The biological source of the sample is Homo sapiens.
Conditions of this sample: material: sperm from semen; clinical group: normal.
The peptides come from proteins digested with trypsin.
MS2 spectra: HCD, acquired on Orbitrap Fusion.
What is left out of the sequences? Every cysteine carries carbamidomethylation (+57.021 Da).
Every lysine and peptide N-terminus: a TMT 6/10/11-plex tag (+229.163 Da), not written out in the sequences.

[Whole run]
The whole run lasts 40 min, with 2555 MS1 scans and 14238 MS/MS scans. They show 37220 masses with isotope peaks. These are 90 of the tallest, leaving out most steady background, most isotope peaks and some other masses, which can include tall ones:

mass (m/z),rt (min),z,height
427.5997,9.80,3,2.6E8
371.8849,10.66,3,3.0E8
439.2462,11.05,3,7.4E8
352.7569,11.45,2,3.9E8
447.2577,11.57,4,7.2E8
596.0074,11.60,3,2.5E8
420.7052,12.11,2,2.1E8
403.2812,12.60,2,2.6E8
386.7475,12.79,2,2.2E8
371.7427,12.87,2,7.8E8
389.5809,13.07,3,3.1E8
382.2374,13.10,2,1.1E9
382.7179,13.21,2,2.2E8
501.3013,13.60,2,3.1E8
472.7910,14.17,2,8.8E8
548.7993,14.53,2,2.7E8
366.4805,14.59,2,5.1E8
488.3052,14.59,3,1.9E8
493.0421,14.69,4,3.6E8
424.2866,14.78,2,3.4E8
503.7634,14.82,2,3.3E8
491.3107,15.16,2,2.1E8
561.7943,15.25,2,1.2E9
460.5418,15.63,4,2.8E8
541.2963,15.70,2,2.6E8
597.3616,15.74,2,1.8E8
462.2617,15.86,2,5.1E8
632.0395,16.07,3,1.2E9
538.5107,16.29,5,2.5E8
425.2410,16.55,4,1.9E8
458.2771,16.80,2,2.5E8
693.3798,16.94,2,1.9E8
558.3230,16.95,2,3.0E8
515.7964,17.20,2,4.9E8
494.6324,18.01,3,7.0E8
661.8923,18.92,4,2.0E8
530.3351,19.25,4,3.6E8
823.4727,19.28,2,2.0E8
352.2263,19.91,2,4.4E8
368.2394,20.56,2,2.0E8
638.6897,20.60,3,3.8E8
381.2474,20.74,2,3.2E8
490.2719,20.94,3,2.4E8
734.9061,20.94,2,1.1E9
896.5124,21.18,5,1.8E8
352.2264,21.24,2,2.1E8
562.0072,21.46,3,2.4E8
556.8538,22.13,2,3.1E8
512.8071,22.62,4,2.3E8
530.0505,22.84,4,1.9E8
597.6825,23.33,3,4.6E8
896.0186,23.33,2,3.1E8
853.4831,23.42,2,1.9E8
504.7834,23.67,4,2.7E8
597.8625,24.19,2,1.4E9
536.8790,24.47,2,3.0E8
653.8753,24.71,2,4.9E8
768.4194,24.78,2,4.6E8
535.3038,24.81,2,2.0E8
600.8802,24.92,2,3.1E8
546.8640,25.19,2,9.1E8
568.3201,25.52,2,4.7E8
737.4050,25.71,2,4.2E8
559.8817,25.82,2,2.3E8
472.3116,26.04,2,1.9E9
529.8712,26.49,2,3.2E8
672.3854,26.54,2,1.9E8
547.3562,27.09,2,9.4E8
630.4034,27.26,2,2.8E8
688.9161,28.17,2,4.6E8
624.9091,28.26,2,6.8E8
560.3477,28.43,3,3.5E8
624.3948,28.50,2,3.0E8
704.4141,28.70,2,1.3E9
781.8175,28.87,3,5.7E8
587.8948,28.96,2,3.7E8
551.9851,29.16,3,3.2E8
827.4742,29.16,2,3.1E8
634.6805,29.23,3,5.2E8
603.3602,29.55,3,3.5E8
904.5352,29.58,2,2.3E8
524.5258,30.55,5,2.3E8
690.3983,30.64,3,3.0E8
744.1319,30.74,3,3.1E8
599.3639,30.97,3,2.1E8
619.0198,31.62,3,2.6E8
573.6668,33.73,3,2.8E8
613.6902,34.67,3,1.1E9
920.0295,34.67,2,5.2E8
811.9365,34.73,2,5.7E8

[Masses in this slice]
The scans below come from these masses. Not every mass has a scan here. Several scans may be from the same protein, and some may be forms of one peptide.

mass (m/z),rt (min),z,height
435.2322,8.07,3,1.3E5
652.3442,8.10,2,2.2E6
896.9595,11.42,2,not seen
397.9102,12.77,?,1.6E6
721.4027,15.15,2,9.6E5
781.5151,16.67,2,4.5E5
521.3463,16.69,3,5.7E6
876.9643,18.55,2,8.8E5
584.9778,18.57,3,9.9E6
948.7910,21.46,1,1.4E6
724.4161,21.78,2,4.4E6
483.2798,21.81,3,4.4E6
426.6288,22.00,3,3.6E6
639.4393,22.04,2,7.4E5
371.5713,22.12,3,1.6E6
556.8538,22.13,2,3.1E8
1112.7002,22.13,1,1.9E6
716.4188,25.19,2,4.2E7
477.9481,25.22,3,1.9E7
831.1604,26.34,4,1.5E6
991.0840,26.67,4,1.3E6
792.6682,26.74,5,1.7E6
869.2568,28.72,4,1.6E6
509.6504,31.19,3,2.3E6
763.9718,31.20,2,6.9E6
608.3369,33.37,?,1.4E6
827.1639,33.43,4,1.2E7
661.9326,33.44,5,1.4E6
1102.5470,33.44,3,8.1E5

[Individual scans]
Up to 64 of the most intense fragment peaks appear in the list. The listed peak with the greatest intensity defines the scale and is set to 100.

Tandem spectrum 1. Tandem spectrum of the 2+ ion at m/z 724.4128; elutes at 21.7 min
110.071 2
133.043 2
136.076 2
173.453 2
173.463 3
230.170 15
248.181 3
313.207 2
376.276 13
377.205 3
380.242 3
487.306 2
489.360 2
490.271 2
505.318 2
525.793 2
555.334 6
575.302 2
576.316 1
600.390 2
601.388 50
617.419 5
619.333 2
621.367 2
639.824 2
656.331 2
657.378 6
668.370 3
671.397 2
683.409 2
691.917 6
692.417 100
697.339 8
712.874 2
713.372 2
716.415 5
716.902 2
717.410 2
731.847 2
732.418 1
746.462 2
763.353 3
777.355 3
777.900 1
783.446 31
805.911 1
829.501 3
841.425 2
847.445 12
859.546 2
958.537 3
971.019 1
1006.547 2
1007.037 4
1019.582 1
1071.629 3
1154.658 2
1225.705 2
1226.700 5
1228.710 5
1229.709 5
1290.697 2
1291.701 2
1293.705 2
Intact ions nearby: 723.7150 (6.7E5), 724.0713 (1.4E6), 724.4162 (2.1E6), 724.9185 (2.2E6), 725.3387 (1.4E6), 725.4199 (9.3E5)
Annotation: intact tag (230.170), y1 (376.276), b1 (377.205), y2-NH3 (487.306), b3-CH4SO (555.334), y3 (601.388), b3 (619.333), precursor-CH4SO^2+ (692.417), y4 (716.415), b4 (732.418), b5-CH4SO (783.446), y5 (829.501), b5 (847.445), y6 (958.537), y7 (1071.629)
Hits:
#1 M[Oxidation]LEIDPQK | 0.99

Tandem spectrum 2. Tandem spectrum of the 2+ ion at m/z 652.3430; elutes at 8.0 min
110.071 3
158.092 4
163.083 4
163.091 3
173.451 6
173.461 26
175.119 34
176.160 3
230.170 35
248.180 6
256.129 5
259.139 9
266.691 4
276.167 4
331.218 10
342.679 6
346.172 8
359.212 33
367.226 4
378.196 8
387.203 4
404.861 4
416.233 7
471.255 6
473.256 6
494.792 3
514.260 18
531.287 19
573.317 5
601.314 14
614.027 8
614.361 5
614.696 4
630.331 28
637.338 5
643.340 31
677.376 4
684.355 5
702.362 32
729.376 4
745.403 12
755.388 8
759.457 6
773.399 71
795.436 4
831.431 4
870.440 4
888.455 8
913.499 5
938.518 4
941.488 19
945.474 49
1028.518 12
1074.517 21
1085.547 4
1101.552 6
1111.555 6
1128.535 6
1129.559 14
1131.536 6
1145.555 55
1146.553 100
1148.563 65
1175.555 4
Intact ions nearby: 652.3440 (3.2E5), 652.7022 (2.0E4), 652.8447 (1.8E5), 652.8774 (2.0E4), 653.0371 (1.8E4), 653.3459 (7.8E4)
Annotation: y1-NH3 (158.092), y1 (175.119), intact tag (230.170), int. PAS (256.129), y2-NH3 (259.139), y2 (276.167), a1 (331.218), y3-NH3 (346.172), b1 (359.212), b2 (416.233), b3 (473.256), y5-NH3 (514.260), y5 (531.287), a4 (573.317), b4 (601.314), precursor-H2O^2+ (643.340), b5-H2O (684.355), b5 (702.362), a6 (745.403), b6-H2O (755.388), b6 (773.399), y8 (831.431), y9 (888.455), a8 (913.499), b8 (941.488), y10 (945.474), b9 (1028.518), b10-H2O (1111.555), b10 (1129.559)
Hits:
#1 EGGQTAPASTR | 0.99

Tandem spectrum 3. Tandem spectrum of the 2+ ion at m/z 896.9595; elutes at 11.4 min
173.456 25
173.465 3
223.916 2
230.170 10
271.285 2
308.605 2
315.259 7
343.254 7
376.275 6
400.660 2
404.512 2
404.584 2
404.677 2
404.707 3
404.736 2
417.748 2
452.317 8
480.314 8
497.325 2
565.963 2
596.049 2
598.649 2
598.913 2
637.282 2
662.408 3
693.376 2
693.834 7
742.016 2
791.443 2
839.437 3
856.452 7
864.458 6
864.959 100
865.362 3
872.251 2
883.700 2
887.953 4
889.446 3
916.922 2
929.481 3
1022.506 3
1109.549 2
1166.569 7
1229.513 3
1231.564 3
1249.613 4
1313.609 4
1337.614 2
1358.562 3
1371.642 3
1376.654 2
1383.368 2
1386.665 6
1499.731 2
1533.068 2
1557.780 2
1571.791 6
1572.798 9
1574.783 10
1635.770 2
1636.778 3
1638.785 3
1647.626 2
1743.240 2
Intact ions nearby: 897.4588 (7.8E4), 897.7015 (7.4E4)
Annotation: intact tag (230.170), a1 (315.259), b1 (343.254), y1 (376.275), a2 (452.317), b2 (480.314), y4 (662.408), y5 (791.443), precursor-CH4SO^2+ (864.959), precursor-H2O^2+ (887.953), y7 (1022.506), y8 (1109.549), y9 (1166.569), y10-CH4SO (1249.613), y10 (1313.609), y11-CH4SO (1386.665)
Hits:
#1 IHM[Oxidation]GSCAENTAK | 0.99

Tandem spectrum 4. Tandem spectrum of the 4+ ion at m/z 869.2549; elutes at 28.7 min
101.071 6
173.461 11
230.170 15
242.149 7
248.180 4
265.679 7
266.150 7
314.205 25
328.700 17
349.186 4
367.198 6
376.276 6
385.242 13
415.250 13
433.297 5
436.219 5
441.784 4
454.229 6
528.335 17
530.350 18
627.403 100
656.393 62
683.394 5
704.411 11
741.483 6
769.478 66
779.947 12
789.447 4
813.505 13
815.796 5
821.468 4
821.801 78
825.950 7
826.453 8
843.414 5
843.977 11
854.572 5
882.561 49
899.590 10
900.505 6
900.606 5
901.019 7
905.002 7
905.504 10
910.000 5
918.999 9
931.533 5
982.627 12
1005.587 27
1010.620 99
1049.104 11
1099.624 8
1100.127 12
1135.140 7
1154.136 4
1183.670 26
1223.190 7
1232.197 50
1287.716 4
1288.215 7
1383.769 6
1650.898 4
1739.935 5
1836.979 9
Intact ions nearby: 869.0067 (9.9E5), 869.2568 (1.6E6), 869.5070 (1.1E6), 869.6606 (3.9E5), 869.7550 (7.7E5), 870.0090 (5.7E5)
Annotation: imm(Q) (101.071), intact tag (230.170), int. QI (242.149), y3^2+ (265.679), int. PPA (266.150), y4^2+ (314.205), int. PPAT (367.198), y1 (376.276), b2 (415.250), y2 (433.297), int. PPATS (454.229), b3 (528.335), y3 (530.350), y4 (627.403), b4 (656.393), a5 (741.483), b5 (769.478), y11^2+ (779.947), y19^3+ (789.447), y6 (813.505), y20^3+ (821.801), y12^2+ (843.977), a6 (854.572), b6 (882.561), a7 (982.627), y15^2+ (1005.587), b7 (1010.620), y16^2+ (1049.104), y17^2+ (1099.624), y17^2+ 13C (1100.127), y18^2+ (1135.140), y19^2+ (1183.670), y20-H2O^2+ (1223.190), y20^2+ (1232.197), y21-NH3^2+ (1287.716), y21-NH3^2+ 13C (1288.215)
Hits:
#1 GQIQLLQPPATSPLLQGSKEDSVPPGK with an M+1 precursor | 0.99

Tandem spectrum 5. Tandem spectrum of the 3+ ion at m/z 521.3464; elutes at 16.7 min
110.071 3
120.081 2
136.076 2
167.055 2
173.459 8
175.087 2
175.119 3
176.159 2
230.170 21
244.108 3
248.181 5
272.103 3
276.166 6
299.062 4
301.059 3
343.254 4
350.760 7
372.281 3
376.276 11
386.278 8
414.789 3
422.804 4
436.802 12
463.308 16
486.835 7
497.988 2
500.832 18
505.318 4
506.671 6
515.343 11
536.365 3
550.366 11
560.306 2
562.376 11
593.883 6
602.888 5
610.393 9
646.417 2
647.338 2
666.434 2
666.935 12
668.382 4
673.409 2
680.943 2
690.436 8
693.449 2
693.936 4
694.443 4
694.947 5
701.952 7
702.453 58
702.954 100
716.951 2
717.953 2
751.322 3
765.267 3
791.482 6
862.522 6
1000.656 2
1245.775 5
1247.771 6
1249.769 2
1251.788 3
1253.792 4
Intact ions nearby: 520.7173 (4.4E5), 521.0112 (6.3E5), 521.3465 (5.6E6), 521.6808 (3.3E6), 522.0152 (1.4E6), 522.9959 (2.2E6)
Annotation: intact tag (230.170), b1 (343.254), b2^2+ (350.760), y1 (376.276), b3^2+ (386.278), b4^2+ (436.802), y2 (463.308), b5^2+ (500.832), precursor-H2O^3+ (515.343), b6^2+ (550.366), y3 (562.376), b7^2+ (593.883), y7^2+ (610.393), y4-NH3 (673.409), y4 (690.436), y5 (791.482), y6 (862.522), b5 (1000.656)
Hits:
#1 LKATQVSK | 0.99

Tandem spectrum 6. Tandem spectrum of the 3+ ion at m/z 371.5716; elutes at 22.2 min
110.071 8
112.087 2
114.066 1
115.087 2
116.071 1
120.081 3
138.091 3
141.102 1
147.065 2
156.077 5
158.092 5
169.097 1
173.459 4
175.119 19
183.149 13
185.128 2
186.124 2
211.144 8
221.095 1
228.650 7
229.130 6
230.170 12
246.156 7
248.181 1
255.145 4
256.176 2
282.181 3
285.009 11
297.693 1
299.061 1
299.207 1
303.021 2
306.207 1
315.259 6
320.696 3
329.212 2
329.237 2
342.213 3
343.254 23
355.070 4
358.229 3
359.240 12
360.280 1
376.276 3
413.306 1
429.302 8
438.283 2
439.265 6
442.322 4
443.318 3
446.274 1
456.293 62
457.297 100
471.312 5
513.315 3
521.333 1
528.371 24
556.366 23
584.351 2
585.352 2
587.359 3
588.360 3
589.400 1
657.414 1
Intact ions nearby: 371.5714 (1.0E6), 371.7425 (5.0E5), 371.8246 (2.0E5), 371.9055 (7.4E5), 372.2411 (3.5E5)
Annotation: imm(R-NH3) (112.087), y1-NH3 (158.092), y1 (175.119), int. PL-CO (183.149), int. LA (185.128), int. PL (211.144), y4^2+ (228.650), y2-NH3 (229.130), intact tag (230.170), y2 (246.156), int. PLA (282.181), a1 (315.259), y3-NH3 (342.213), b1 (343.254), y3 (359.240), a2 (429.302), y4-H2O (438.283), y4-NH3 (439.265), y4 (456.293), b2 (457.297), a3 (528.371), b3 (556.366), b4 (657.414)
Hits:
#1 LNVTPLAR | 0.99

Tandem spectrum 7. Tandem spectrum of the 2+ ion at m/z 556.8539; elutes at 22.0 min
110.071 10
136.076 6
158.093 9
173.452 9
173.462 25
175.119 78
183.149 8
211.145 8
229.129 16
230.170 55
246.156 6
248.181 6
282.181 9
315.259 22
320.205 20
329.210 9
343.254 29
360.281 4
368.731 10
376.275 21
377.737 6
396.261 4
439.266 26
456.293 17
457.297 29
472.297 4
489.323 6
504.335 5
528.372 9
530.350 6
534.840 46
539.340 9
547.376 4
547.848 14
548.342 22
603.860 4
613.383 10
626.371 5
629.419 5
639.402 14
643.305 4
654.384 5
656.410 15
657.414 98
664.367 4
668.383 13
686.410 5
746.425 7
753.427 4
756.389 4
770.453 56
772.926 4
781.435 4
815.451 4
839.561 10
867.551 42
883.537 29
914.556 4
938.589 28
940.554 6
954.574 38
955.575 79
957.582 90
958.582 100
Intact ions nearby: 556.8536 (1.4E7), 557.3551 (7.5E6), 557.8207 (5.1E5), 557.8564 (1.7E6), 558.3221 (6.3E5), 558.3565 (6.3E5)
Same neutral mass as scan 6, in a different charge state and at about the same time. Recurring here: that scan's b1, b2, b4, y1, y2 and y4.
Annotation: y1-NH3 (158.093), y1 (175.119), int. PL-CO (183.149), int. PL (211.145), y2-NH3 (229.129), intact tag (230.170), y2 (246.156), int. PLA (282.181), a1 (315.259), b1 (343.254), y4-NH3 (439.266), y4 (456.293), b2 (457.297), a3 (528.372), b3-NH3 (539.340), precursor-H2O^2+ (547.848), precursor-NH3^2+ (548.342), a4 (629.419), b4-H2O (639.402), y6 (656.410), b4 (657.414), y7-NH3 (753.427), y7 (770.453), a6 (839.561), b6 (867.551), b7 (938.589)
Hits:
#1 LNVTPLAR | 0.95

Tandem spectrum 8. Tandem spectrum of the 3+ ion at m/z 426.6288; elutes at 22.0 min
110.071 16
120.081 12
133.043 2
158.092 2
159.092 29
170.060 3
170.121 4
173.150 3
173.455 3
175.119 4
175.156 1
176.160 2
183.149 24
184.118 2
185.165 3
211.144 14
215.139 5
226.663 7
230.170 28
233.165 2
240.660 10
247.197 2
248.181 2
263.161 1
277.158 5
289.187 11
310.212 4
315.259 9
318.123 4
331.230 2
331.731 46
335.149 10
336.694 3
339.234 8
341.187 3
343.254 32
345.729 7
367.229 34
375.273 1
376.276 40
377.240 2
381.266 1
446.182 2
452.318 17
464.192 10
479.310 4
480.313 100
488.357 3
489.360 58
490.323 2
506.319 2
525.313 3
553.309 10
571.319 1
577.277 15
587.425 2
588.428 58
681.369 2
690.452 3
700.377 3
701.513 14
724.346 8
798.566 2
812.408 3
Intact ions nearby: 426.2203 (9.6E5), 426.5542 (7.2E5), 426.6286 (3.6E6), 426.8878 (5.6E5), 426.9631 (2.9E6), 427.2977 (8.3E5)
Annotation: imm(H) (110.071), int. PL-CO (183.149), int. PL (211.144), intact tag (230.170), b2^2+ (240.660), b3^2+ (289.187), int. PLV (310.212), a1 (315.259), b1 (343.254), b4^2+ (345.729), y1 (376.276), a2 (452.318), b2 (480.313), y2 (489.360), y3 (588.428), b4 (690.452), y4 (701.513), y5 (798.566)
Hits:
#1 LHPLVIK | 0.99

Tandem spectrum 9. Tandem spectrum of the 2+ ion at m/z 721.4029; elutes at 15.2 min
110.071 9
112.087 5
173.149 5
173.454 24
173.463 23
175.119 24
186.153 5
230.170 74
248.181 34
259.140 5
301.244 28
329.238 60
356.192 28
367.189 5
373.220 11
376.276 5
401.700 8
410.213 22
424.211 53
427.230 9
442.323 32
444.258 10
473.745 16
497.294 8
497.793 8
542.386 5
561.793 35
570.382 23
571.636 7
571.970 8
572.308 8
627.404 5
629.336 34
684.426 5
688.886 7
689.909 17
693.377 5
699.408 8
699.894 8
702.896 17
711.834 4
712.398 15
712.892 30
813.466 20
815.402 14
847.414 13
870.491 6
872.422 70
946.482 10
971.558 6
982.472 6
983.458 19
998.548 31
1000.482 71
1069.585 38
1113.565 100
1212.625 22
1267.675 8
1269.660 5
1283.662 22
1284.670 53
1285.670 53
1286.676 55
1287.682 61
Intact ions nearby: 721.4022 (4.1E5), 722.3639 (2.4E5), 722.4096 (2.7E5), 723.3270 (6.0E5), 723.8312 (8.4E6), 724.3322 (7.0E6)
Annotation: imm(R-NH3) (112.087), y1 (175.119), intact tag (230.170), y2-NH3 (259.140), a1 (301.244), b1 (329.238), y3-NH3 (356.192), y3 (373.220), y4-NH3 (427.230), b2 (442.323), y4 (444.258), a3 (542.386), b3 (570.382), b4 (627.404), y6 (629.336), b5 (684.426), precursor-H2O^2+ (712.398), precursor-NH3^2+ (712.892), b6 (813.466), y8 (815.402), b7 (870.491), y9 (872.422), y10-H2O (982.472), y10-NH3 (983.458), b8 (998.548), y10 (1000.482), b9 (1069.585), y11 (1113.565), b11 (1267.675)
Hits:
#1 VLQGGEGQAPTR | 0.99

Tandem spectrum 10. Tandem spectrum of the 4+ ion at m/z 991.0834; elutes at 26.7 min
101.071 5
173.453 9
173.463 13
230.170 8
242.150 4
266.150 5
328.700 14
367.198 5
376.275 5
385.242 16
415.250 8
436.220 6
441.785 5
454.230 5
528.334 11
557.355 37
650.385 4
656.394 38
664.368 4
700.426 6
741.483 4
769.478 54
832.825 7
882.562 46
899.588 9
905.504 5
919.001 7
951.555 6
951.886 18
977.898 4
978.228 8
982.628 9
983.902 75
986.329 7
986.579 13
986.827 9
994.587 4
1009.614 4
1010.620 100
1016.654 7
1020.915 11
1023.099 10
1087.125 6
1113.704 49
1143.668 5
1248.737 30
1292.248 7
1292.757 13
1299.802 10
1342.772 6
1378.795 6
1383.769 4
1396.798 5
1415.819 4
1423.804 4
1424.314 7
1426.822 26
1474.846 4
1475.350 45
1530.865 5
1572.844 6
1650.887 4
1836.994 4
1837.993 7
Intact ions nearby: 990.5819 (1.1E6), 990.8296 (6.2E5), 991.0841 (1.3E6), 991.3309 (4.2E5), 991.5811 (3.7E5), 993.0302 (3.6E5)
Annotation: imm(Q) (101.071), intact tag (230.170), int. QI (242.150), int. PPA (266.150), int. PPAT (367.198), y1 (376.275), b2 (415.250), int. PPATS (454.230), b3 (528.334), y6^2+ (557.355), b4 (656.394), a5 (741.483), b5 (769.478), y17^3+ (832.825), b6 (882.562), y21^3+ (951.555), y21^3+ 13C (951.886), a7 (982.628), y22^3+ (983.902), precursor-NH3^4+ (986.329), precursor-NH3^4+ 13C (986.579), precursor-NH3^4+ 13C2 (986.827), y12^2+ (994.587), b7 (1010.620), y5 (1016.654), y13^2+ (1023.099), y14^2+ (1087.125), y6 (1113.704), y15^2+ (1143.668), y17^2+ (1248.737), y18^2+ (1292.248), y18^2+ 13C (1292.757), y8 (1299.802), y19^2+ (1342.772), b23^2+ (1423.804), b23^2+ 13C (1424.314), y21^2+ (1426.822), y22^2+ (1475.350), y23-NH3^2+ (1530.865)
Hits:
#1 GQIQLLQPPATSPLLQGSKEDSVPPGKEK with an M+2 precursor | 0.99

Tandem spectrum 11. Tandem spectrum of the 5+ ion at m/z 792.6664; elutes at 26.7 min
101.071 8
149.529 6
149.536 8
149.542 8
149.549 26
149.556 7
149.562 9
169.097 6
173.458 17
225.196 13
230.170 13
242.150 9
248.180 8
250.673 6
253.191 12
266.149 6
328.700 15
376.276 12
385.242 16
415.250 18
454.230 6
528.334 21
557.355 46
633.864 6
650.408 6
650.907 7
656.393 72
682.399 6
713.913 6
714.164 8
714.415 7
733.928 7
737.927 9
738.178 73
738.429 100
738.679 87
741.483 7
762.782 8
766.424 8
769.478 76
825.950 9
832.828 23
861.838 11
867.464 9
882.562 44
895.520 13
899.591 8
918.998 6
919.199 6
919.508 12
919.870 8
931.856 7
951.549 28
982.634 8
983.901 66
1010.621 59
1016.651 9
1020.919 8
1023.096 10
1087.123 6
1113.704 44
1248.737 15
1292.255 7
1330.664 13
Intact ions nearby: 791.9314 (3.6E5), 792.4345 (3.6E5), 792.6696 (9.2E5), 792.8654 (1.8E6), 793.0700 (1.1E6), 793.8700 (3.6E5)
Annotation: imm(Q) (101.071), int. PA (169.097), intact tag (230.170), int. QI (242.150), int. PPA (266.149), y1 (376.276), b2 (415.250), int. PPATS (454.230), b3 (528.334), y6^2+ (557.355), y8^2+ (650.408), y8^2+ 13C (650.907), b4 (656.393), y13^3+ (682.399), a5 (741.483), y15^3+ (762.782), b5 (769.478), y17^3+ (832.828), y18^3+ (861.838), b6 (882.562), y19^3+ (895.520), y20^3+ (919.199), y21^3+ (951.549), y22^3+ (983.901), b7 (1010.621), y5 (1016.651), y13^2+ (1023.096), y14^2+ (1087.123), y6 (1113.704), y17^2+ (1248.737), y18^2+ (1292.255)
Hits:
#1 GQIQLLQPPATSPLLQGSKEDSVPPGKEK | 0.99

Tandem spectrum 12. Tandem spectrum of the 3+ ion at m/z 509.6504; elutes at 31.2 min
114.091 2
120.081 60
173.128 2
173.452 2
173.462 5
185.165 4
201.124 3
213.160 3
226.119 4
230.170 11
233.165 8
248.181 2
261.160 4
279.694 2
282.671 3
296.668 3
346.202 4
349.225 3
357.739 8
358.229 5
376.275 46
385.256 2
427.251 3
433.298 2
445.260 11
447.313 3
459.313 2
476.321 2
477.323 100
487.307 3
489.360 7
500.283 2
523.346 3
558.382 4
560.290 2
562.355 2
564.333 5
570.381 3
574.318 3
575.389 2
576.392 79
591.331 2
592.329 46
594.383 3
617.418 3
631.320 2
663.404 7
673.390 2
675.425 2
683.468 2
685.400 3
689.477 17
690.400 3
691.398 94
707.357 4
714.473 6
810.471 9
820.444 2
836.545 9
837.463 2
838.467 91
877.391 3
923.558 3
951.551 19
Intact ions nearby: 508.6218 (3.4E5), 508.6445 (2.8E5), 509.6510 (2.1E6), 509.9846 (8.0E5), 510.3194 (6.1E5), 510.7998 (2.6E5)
Annotation: imm(F) (120.081), int. VT-CO (173.128), int. IV-CO (185.165), int. VT (201.124), int. IV (213.160), intact tag (230.170), int. FI-CO (233.165), int. FI (261.160), y3-H2O^2+ (279.694), b1 (358.229), y1 (376.275), b2-H2O (427.251), b2 (445.260), y2-H2O (459.313), y2 (477.323), y3-H2O (558.382), a3 (564.333), b3-H2O (574.318), y3 (576.392), b3 (592.329), a4 (663.404), b4-H2O (673.390), y4 (689.477), b4 (691.398), a5 (810.471), y5 (836.545), b5 (838.467), a6 (923.558), b6 (951.551)
Hits:
#1 QSFVFIVTK | 0.99

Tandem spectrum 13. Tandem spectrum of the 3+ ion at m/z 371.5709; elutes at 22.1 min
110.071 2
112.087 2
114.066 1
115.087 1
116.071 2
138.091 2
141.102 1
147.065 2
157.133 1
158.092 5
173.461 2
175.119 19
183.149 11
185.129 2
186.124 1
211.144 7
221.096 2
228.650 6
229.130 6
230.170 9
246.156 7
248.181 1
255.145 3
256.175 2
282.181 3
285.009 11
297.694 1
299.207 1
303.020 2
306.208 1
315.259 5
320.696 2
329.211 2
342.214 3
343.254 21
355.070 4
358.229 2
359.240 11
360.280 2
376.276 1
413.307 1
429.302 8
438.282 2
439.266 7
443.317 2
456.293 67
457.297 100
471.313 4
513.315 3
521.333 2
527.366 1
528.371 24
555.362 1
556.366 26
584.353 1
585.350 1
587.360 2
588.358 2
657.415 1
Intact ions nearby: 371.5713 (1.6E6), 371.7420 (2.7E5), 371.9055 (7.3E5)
Same precursor as scan 6 and at about the same time. Shared peaks include that scan's b2, b3, b4, y1, y2, y3, y4 and y4^2+.
Annotation: imm(R-NH3) (112.087), int. LA-CO (157.133), y1-NH3 (158.092), y1 (175.119), int. PL-CO (183.149), int. LA (185.129), int. PL (211.144), y4^2+ (228.650), y2-NH3 (229.130), intact tag (230.170), y2 (246.156), int. PLA (282.181), a1 (315.259), y3-NH3 (342.214), b1 (343.254), y3 (359.240), a2 (429.302), y4-H2O (438.282), y4-NH3 (439.266), y4 (456.293), b2 (457.297), a3 (528.371), b3 (556.366), b4 (657.415)
Hits:
#1 LNVTPLAR | 0.99

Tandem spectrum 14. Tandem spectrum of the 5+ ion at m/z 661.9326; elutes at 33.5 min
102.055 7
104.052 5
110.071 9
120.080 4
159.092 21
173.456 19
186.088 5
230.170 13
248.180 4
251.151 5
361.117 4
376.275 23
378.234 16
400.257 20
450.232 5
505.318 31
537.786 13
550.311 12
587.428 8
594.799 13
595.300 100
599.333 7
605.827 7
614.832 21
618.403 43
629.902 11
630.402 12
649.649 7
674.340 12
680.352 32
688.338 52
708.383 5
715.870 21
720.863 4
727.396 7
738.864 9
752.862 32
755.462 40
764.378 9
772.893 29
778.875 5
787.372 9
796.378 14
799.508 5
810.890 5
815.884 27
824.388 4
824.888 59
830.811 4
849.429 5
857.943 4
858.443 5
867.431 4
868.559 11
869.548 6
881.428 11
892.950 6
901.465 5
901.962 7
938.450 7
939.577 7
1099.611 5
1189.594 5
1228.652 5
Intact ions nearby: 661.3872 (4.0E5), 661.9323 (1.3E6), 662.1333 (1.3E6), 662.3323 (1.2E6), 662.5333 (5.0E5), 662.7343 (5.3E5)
Annotation: imm(E) (102.055), imm(M) (104.052), imm(H) (110.071), imm(W) (159.092), int. NA (186.088), intact tag (230.170), int. LH (251.151), int. ECA (361.117), y1 (376.275), y4^2+ (378.234), b3^2+ (400.257), y2 (505.318), b5^2+ (537.786), y7^2+ (550.311), b1 (587.428), b6^2+ (595.300), y8-H2O^2+ (605.827), y8^2+ (614.832), y3 (618.403), y9^2+ (680.352), b7^2+ (688.338), y10^2+ (715.870), b8^2+ (752.862), y4 (755.462), y11-NH3^2+ (764.378), y11^2+ (772.893), b9-H2O^2+ (787.372), b9^2+ (796.378), b3 (799.508), b10-H2O^2+ (815.884), b10^2+ (824.888), y13-NH3^2+ (849.429), y13^2+ (857.943), y13^2+ 13C (858.443), b11^2+ (881.428), y14-NH3^2+ (892.950), y14^2+ (901.465), y14^2+ 13C (901.962), b12^2+ (938.450), y6 (939.577), y7 (1099.611), b6 (1189.594), y8 (1228.652)
Hits:
#1 KPDCDDWESGLNAMECALHLEK | 0.99

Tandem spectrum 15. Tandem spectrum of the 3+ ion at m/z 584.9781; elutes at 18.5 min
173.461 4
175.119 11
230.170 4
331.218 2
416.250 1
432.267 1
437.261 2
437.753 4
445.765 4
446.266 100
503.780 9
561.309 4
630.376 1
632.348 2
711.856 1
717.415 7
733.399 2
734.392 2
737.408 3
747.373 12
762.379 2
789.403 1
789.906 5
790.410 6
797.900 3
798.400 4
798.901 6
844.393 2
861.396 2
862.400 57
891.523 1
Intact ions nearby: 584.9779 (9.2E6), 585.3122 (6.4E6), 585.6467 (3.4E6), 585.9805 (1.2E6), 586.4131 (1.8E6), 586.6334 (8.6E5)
Annotation: y1 (175.119), intact tag (230.170), b1 (331.218), b2 (432.267), y5-H2O^2+ (437.261), y5-NH3^2+ (437.753), y5^2+ (446.266), y6^2+ (503.780), b3 (561.309), y3-NH3 (630.376), b4 (632.348), y10^2+ (711.856), int. DPFK (717.415), b5 (747.373), b10^2+ (789.906), b10^2+ 13C (790.410), b6-H2O (844.393), b6 (862.400), y5 (891.523)
Hits:
#1 TTEADDPFKDR | 0.99

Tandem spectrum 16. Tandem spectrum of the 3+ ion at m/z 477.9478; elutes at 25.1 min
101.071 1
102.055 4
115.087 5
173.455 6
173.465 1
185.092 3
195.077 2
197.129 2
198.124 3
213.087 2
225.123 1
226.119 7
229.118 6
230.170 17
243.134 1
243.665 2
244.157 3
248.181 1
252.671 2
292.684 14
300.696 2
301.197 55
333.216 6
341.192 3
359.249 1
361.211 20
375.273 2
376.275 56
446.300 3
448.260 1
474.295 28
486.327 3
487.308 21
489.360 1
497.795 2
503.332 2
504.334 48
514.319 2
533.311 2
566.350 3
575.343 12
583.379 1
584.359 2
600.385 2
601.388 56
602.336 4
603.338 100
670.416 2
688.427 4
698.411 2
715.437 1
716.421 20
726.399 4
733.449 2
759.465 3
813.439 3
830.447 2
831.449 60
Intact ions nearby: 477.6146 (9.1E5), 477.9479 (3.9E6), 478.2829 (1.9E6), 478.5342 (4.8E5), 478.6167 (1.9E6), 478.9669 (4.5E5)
Compared with scan 1, the neutral mass is about 15.99 Da lighter. The peaks in common include that scan's y1 and y3. Moved by the same mass: that scan's b1 to 361.211, b3 to 603.338, b4 to 716.421, b5 to 831.449.
Annotation: imm(Q) (101.071), imm(E) (102.055), int. DP-CO (185.092), int. PQ-CO (198.124), int. DP (213.087), int. LE-H2O (225.123), int. PQ (226.119), int. ID (229.118), intact tag (230.170), int. LE (243.134), y2-NH3^2+ (244.157), y2^2+ (252.671), y3-NH3^2+ (292.684), y3^2+ (301.197), a1 (333.216), y1-NH3 (359.249), b1 (361.211), y1 (376.275), a2 (446.300), b2 (474.295), y2-H2O (486.327), y2-NH3 (487.308), y2 (504.334), a3 (575.343), y3-H2O (583.379), y3-NH3 (584.359), y3 (601.388), b3 (603.338), a4 (688.427), b4-H2O (698.411), b4 (716.421), b5-H2O (813.439), b5 (831.449)
Hits:
#1 MLEIDPQK | 0.99

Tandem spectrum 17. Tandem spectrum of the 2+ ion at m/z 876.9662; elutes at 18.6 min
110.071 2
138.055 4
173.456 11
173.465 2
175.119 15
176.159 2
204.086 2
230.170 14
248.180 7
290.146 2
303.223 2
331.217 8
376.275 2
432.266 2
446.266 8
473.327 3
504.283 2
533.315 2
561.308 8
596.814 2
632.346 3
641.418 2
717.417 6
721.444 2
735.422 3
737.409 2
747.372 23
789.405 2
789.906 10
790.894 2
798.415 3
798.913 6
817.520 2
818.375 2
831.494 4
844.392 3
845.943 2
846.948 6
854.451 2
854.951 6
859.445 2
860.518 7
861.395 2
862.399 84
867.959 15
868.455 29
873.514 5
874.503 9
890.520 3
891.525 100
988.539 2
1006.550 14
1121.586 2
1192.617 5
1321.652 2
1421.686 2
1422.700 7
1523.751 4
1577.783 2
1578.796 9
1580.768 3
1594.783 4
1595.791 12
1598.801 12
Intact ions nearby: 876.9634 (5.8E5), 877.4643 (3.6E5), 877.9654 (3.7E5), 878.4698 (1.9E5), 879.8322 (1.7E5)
Same neutral mass as scan 15, at another charge and at about the same time. The peaks in common include that scan's b3, b4, b5, b6, b10^2+, y1, y5 and y5^2+.
Annotation: y1 (175.119), intact tag (230.170), y2 (290.146), a1 (303.223), b1 (331.217), b2 (432.266), y5^2+ (446.266), a3 (533.315), b3 (561.308), y8^2+ (596.814), b4 (632.346), int. DPFK (717.417), b5 (747.372), b10^2+ (789.906), b6-H2O (844.392), b6 (862.399), precursor-H2O^2+ (867.959), precursor-NH3^2+ (868.455), y5-H2O (873.514), y5-NH3 (874.503), y5 (891.525), y6-H2O (988.539), y6 (1006.550), y7 (1121.586), y8 (1192.617), y9 (1321.652), y10 (1422.700), b10 (1578.796)
Hits:
#1 TTEADDPFKDR | 0.99

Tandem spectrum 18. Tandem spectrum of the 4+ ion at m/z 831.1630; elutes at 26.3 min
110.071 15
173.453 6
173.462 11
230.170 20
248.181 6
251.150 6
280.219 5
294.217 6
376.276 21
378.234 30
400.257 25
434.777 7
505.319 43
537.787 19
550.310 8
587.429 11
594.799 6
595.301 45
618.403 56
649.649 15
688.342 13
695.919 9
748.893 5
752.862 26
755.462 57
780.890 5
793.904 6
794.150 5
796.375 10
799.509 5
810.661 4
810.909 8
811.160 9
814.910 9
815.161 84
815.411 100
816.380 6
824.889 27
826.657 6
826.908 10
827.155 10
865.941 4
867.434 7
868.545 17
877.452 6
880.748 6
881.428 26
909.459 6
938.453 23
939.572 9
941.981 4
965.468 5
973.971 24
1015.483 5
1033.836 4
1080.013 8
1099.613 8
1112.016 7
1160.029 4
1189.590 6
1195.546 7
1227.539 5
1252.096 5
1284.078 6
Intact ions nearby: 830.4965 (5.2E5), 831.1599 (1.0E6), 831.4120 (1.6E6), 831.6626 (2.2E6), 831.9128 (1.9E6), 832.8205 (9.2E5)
Compared with scan 14, the neutral mass is about 16.00 Da heavier. The peaks in common include that scan's b12^2+, y1, y2, y3, y4, y4^2+, y7 and y7^2+. Moved by the same mass, divided by the ion's charge: that scan's y11^2+ to 780.890, y13^2+ to 865.941, y14^2+ to 909.459.
Annotation: imm(H) (110.071), intact tag (230.170), int. LH (251.150), b1^2+ (294.217), y1 (376.276), y4^2+ (378.234), b3^2+ (400.257), y5^2+ (434.777), y2 (505.319), b5^2+ (537.787), y7^2+ (550.310), b1 (587.429), b6^2+ (595.301), y3 (618.403), b7^2+ (688.342), y11-CH4SO^2+ (748.893), b8^2+ (752.862), y4 (755.462), y11^2+ (780.890), b9^2+ (796.375), b3 (799.509), precursor-CH4SO^4+ (815.161), precursor-CH4SO^4+ 13C (815.411), b10-NH3^2+ (816.380), b10^2+ (824.889), precursor-H2O^4+ (826.657), precursor-NH3^4+ (826.908), precursor-NH3^4+ 13C (827.155), y13^2+ (865.941), y5 (868.545), b11^2+ (881.428), y14^2+ (909.459), b12^2+ (938.453), b13^2+ (973.971), y7 (1099.613), b15^2+ (1112.016), b6 (1189.590), b17^2+ (1227.539), b18^2+ (1284.078)
Hits:
#1 KPDCDDWESGLNAM[Oxidation]ECALHLEK | 0.99

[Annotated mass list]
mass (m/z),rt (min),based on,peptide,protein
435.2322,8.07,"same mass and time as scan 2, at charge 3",EGGQTAPASTR,GSN
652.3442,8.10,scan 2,EGGQTAPASTR,GSN
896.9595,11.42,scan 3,IHM[Oxidation]GSCAENTAK,ACAT1
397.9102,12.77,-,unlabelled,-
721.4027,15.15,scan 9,VLQGGEGQAPTR,ACAT1
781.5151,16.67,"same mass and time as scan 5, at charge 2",LKATQVSK,GSN
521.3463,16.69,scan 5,LKATQVSK,GSN
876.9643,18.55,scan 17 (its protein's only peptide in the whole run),TTEADDPFKDR,SMOC1 (rests on one peptide)
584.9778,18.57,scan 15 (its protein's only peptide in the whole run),TTEADDPFKDR,SMOC1 (rests on one peptide)
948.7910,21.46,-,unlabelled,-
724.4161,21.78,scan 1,M[Oxidation]LEIDPQK,ACAT1
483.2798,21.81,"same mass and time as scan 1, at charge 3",M[Oxidation]LEIDPQK,ACAT1
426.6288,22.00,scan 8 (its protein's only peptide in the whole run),LHPLVIK,C6orf89 (rests on one peptide)
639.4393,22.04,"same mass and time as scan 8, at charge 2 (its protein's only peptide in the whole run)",LHPLVIK,C6orf89 (rests on one peptide)
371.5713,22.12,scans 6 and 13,LNVTPLAR,ACAT1
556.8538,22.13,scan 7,LNVTPLAR,ACAT1
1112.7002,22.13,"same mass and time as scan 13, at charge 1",LNVTPLAR,ACAT1
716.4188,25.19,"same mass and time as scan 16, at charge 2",MLEIDPQK,ACAT1
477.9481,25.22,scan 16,MLEIDPQK,ACAT1
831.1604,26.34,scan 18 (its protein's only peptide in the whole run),KPDCDDWESGLNAM[Oxidation]ECALHLEK,FTH1 (rests on one peptide)
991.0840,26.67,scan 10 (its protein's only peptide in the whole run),GQIQLLQPPATSPLLQGSKEDSVPPGKEK with an M+2 precursor,SPATA32 (rests on one peptide)
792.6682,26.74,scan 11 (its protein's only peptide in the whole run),GQIQLLQPPATSPLLQGSKEDSVPPGKEK,SPATA32 (rests on one peptide)
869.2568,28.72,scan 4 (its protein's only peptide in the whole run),GQIQLLQPPATSPLLQGSKEDSVPPGK with an M+1 precursor,SPATA32 (rests on one peptide)
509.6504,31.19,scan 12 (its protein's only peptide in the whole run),QSFVFIVTK,PPCS (rests on one peptide)
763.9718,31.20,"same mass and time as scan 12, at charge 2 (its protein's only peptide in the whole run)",QSFVFIVTK,PPCS (rests on one peptide)
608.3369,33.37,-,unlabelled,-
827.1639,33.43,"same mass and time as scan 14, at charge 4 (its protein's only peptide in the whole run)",KPDCDDWESGLNAMECALHLEK,FTH1 (rests on one peptide)
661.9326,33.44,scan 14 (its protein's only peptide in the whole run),KPDCDDWESGLNAMECALHLEK,FTH1 (rests on one peptide)
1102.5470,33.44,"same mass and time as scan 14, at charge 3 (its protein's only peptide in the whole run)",KPDCDDWESGLNAMECALHLEK,FTH1 (rests on one peptide)

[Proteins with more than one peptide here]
- Scans 1, 3, 6, 7, 9, 13 and 16: 4 peptides of Acetyl-CoA acetyltransferase, mitochondrial (ACAT1, P24752). These scans cover residues 94-105, 191-202, 304-311 and 366-373 of its 427 residues.
- Scans 2 and 5: 2 peptides of Gelsolin (GSN, P06396). These scans cover residues 238-245 and 554-564 of its 782 residues.
- Scans 4, 10 and 11: 2 peptides of Spermatogenesis-associated protein 32 (SPATA32, Q96LK8). These scans cover residues 336-364 of its 384 residues.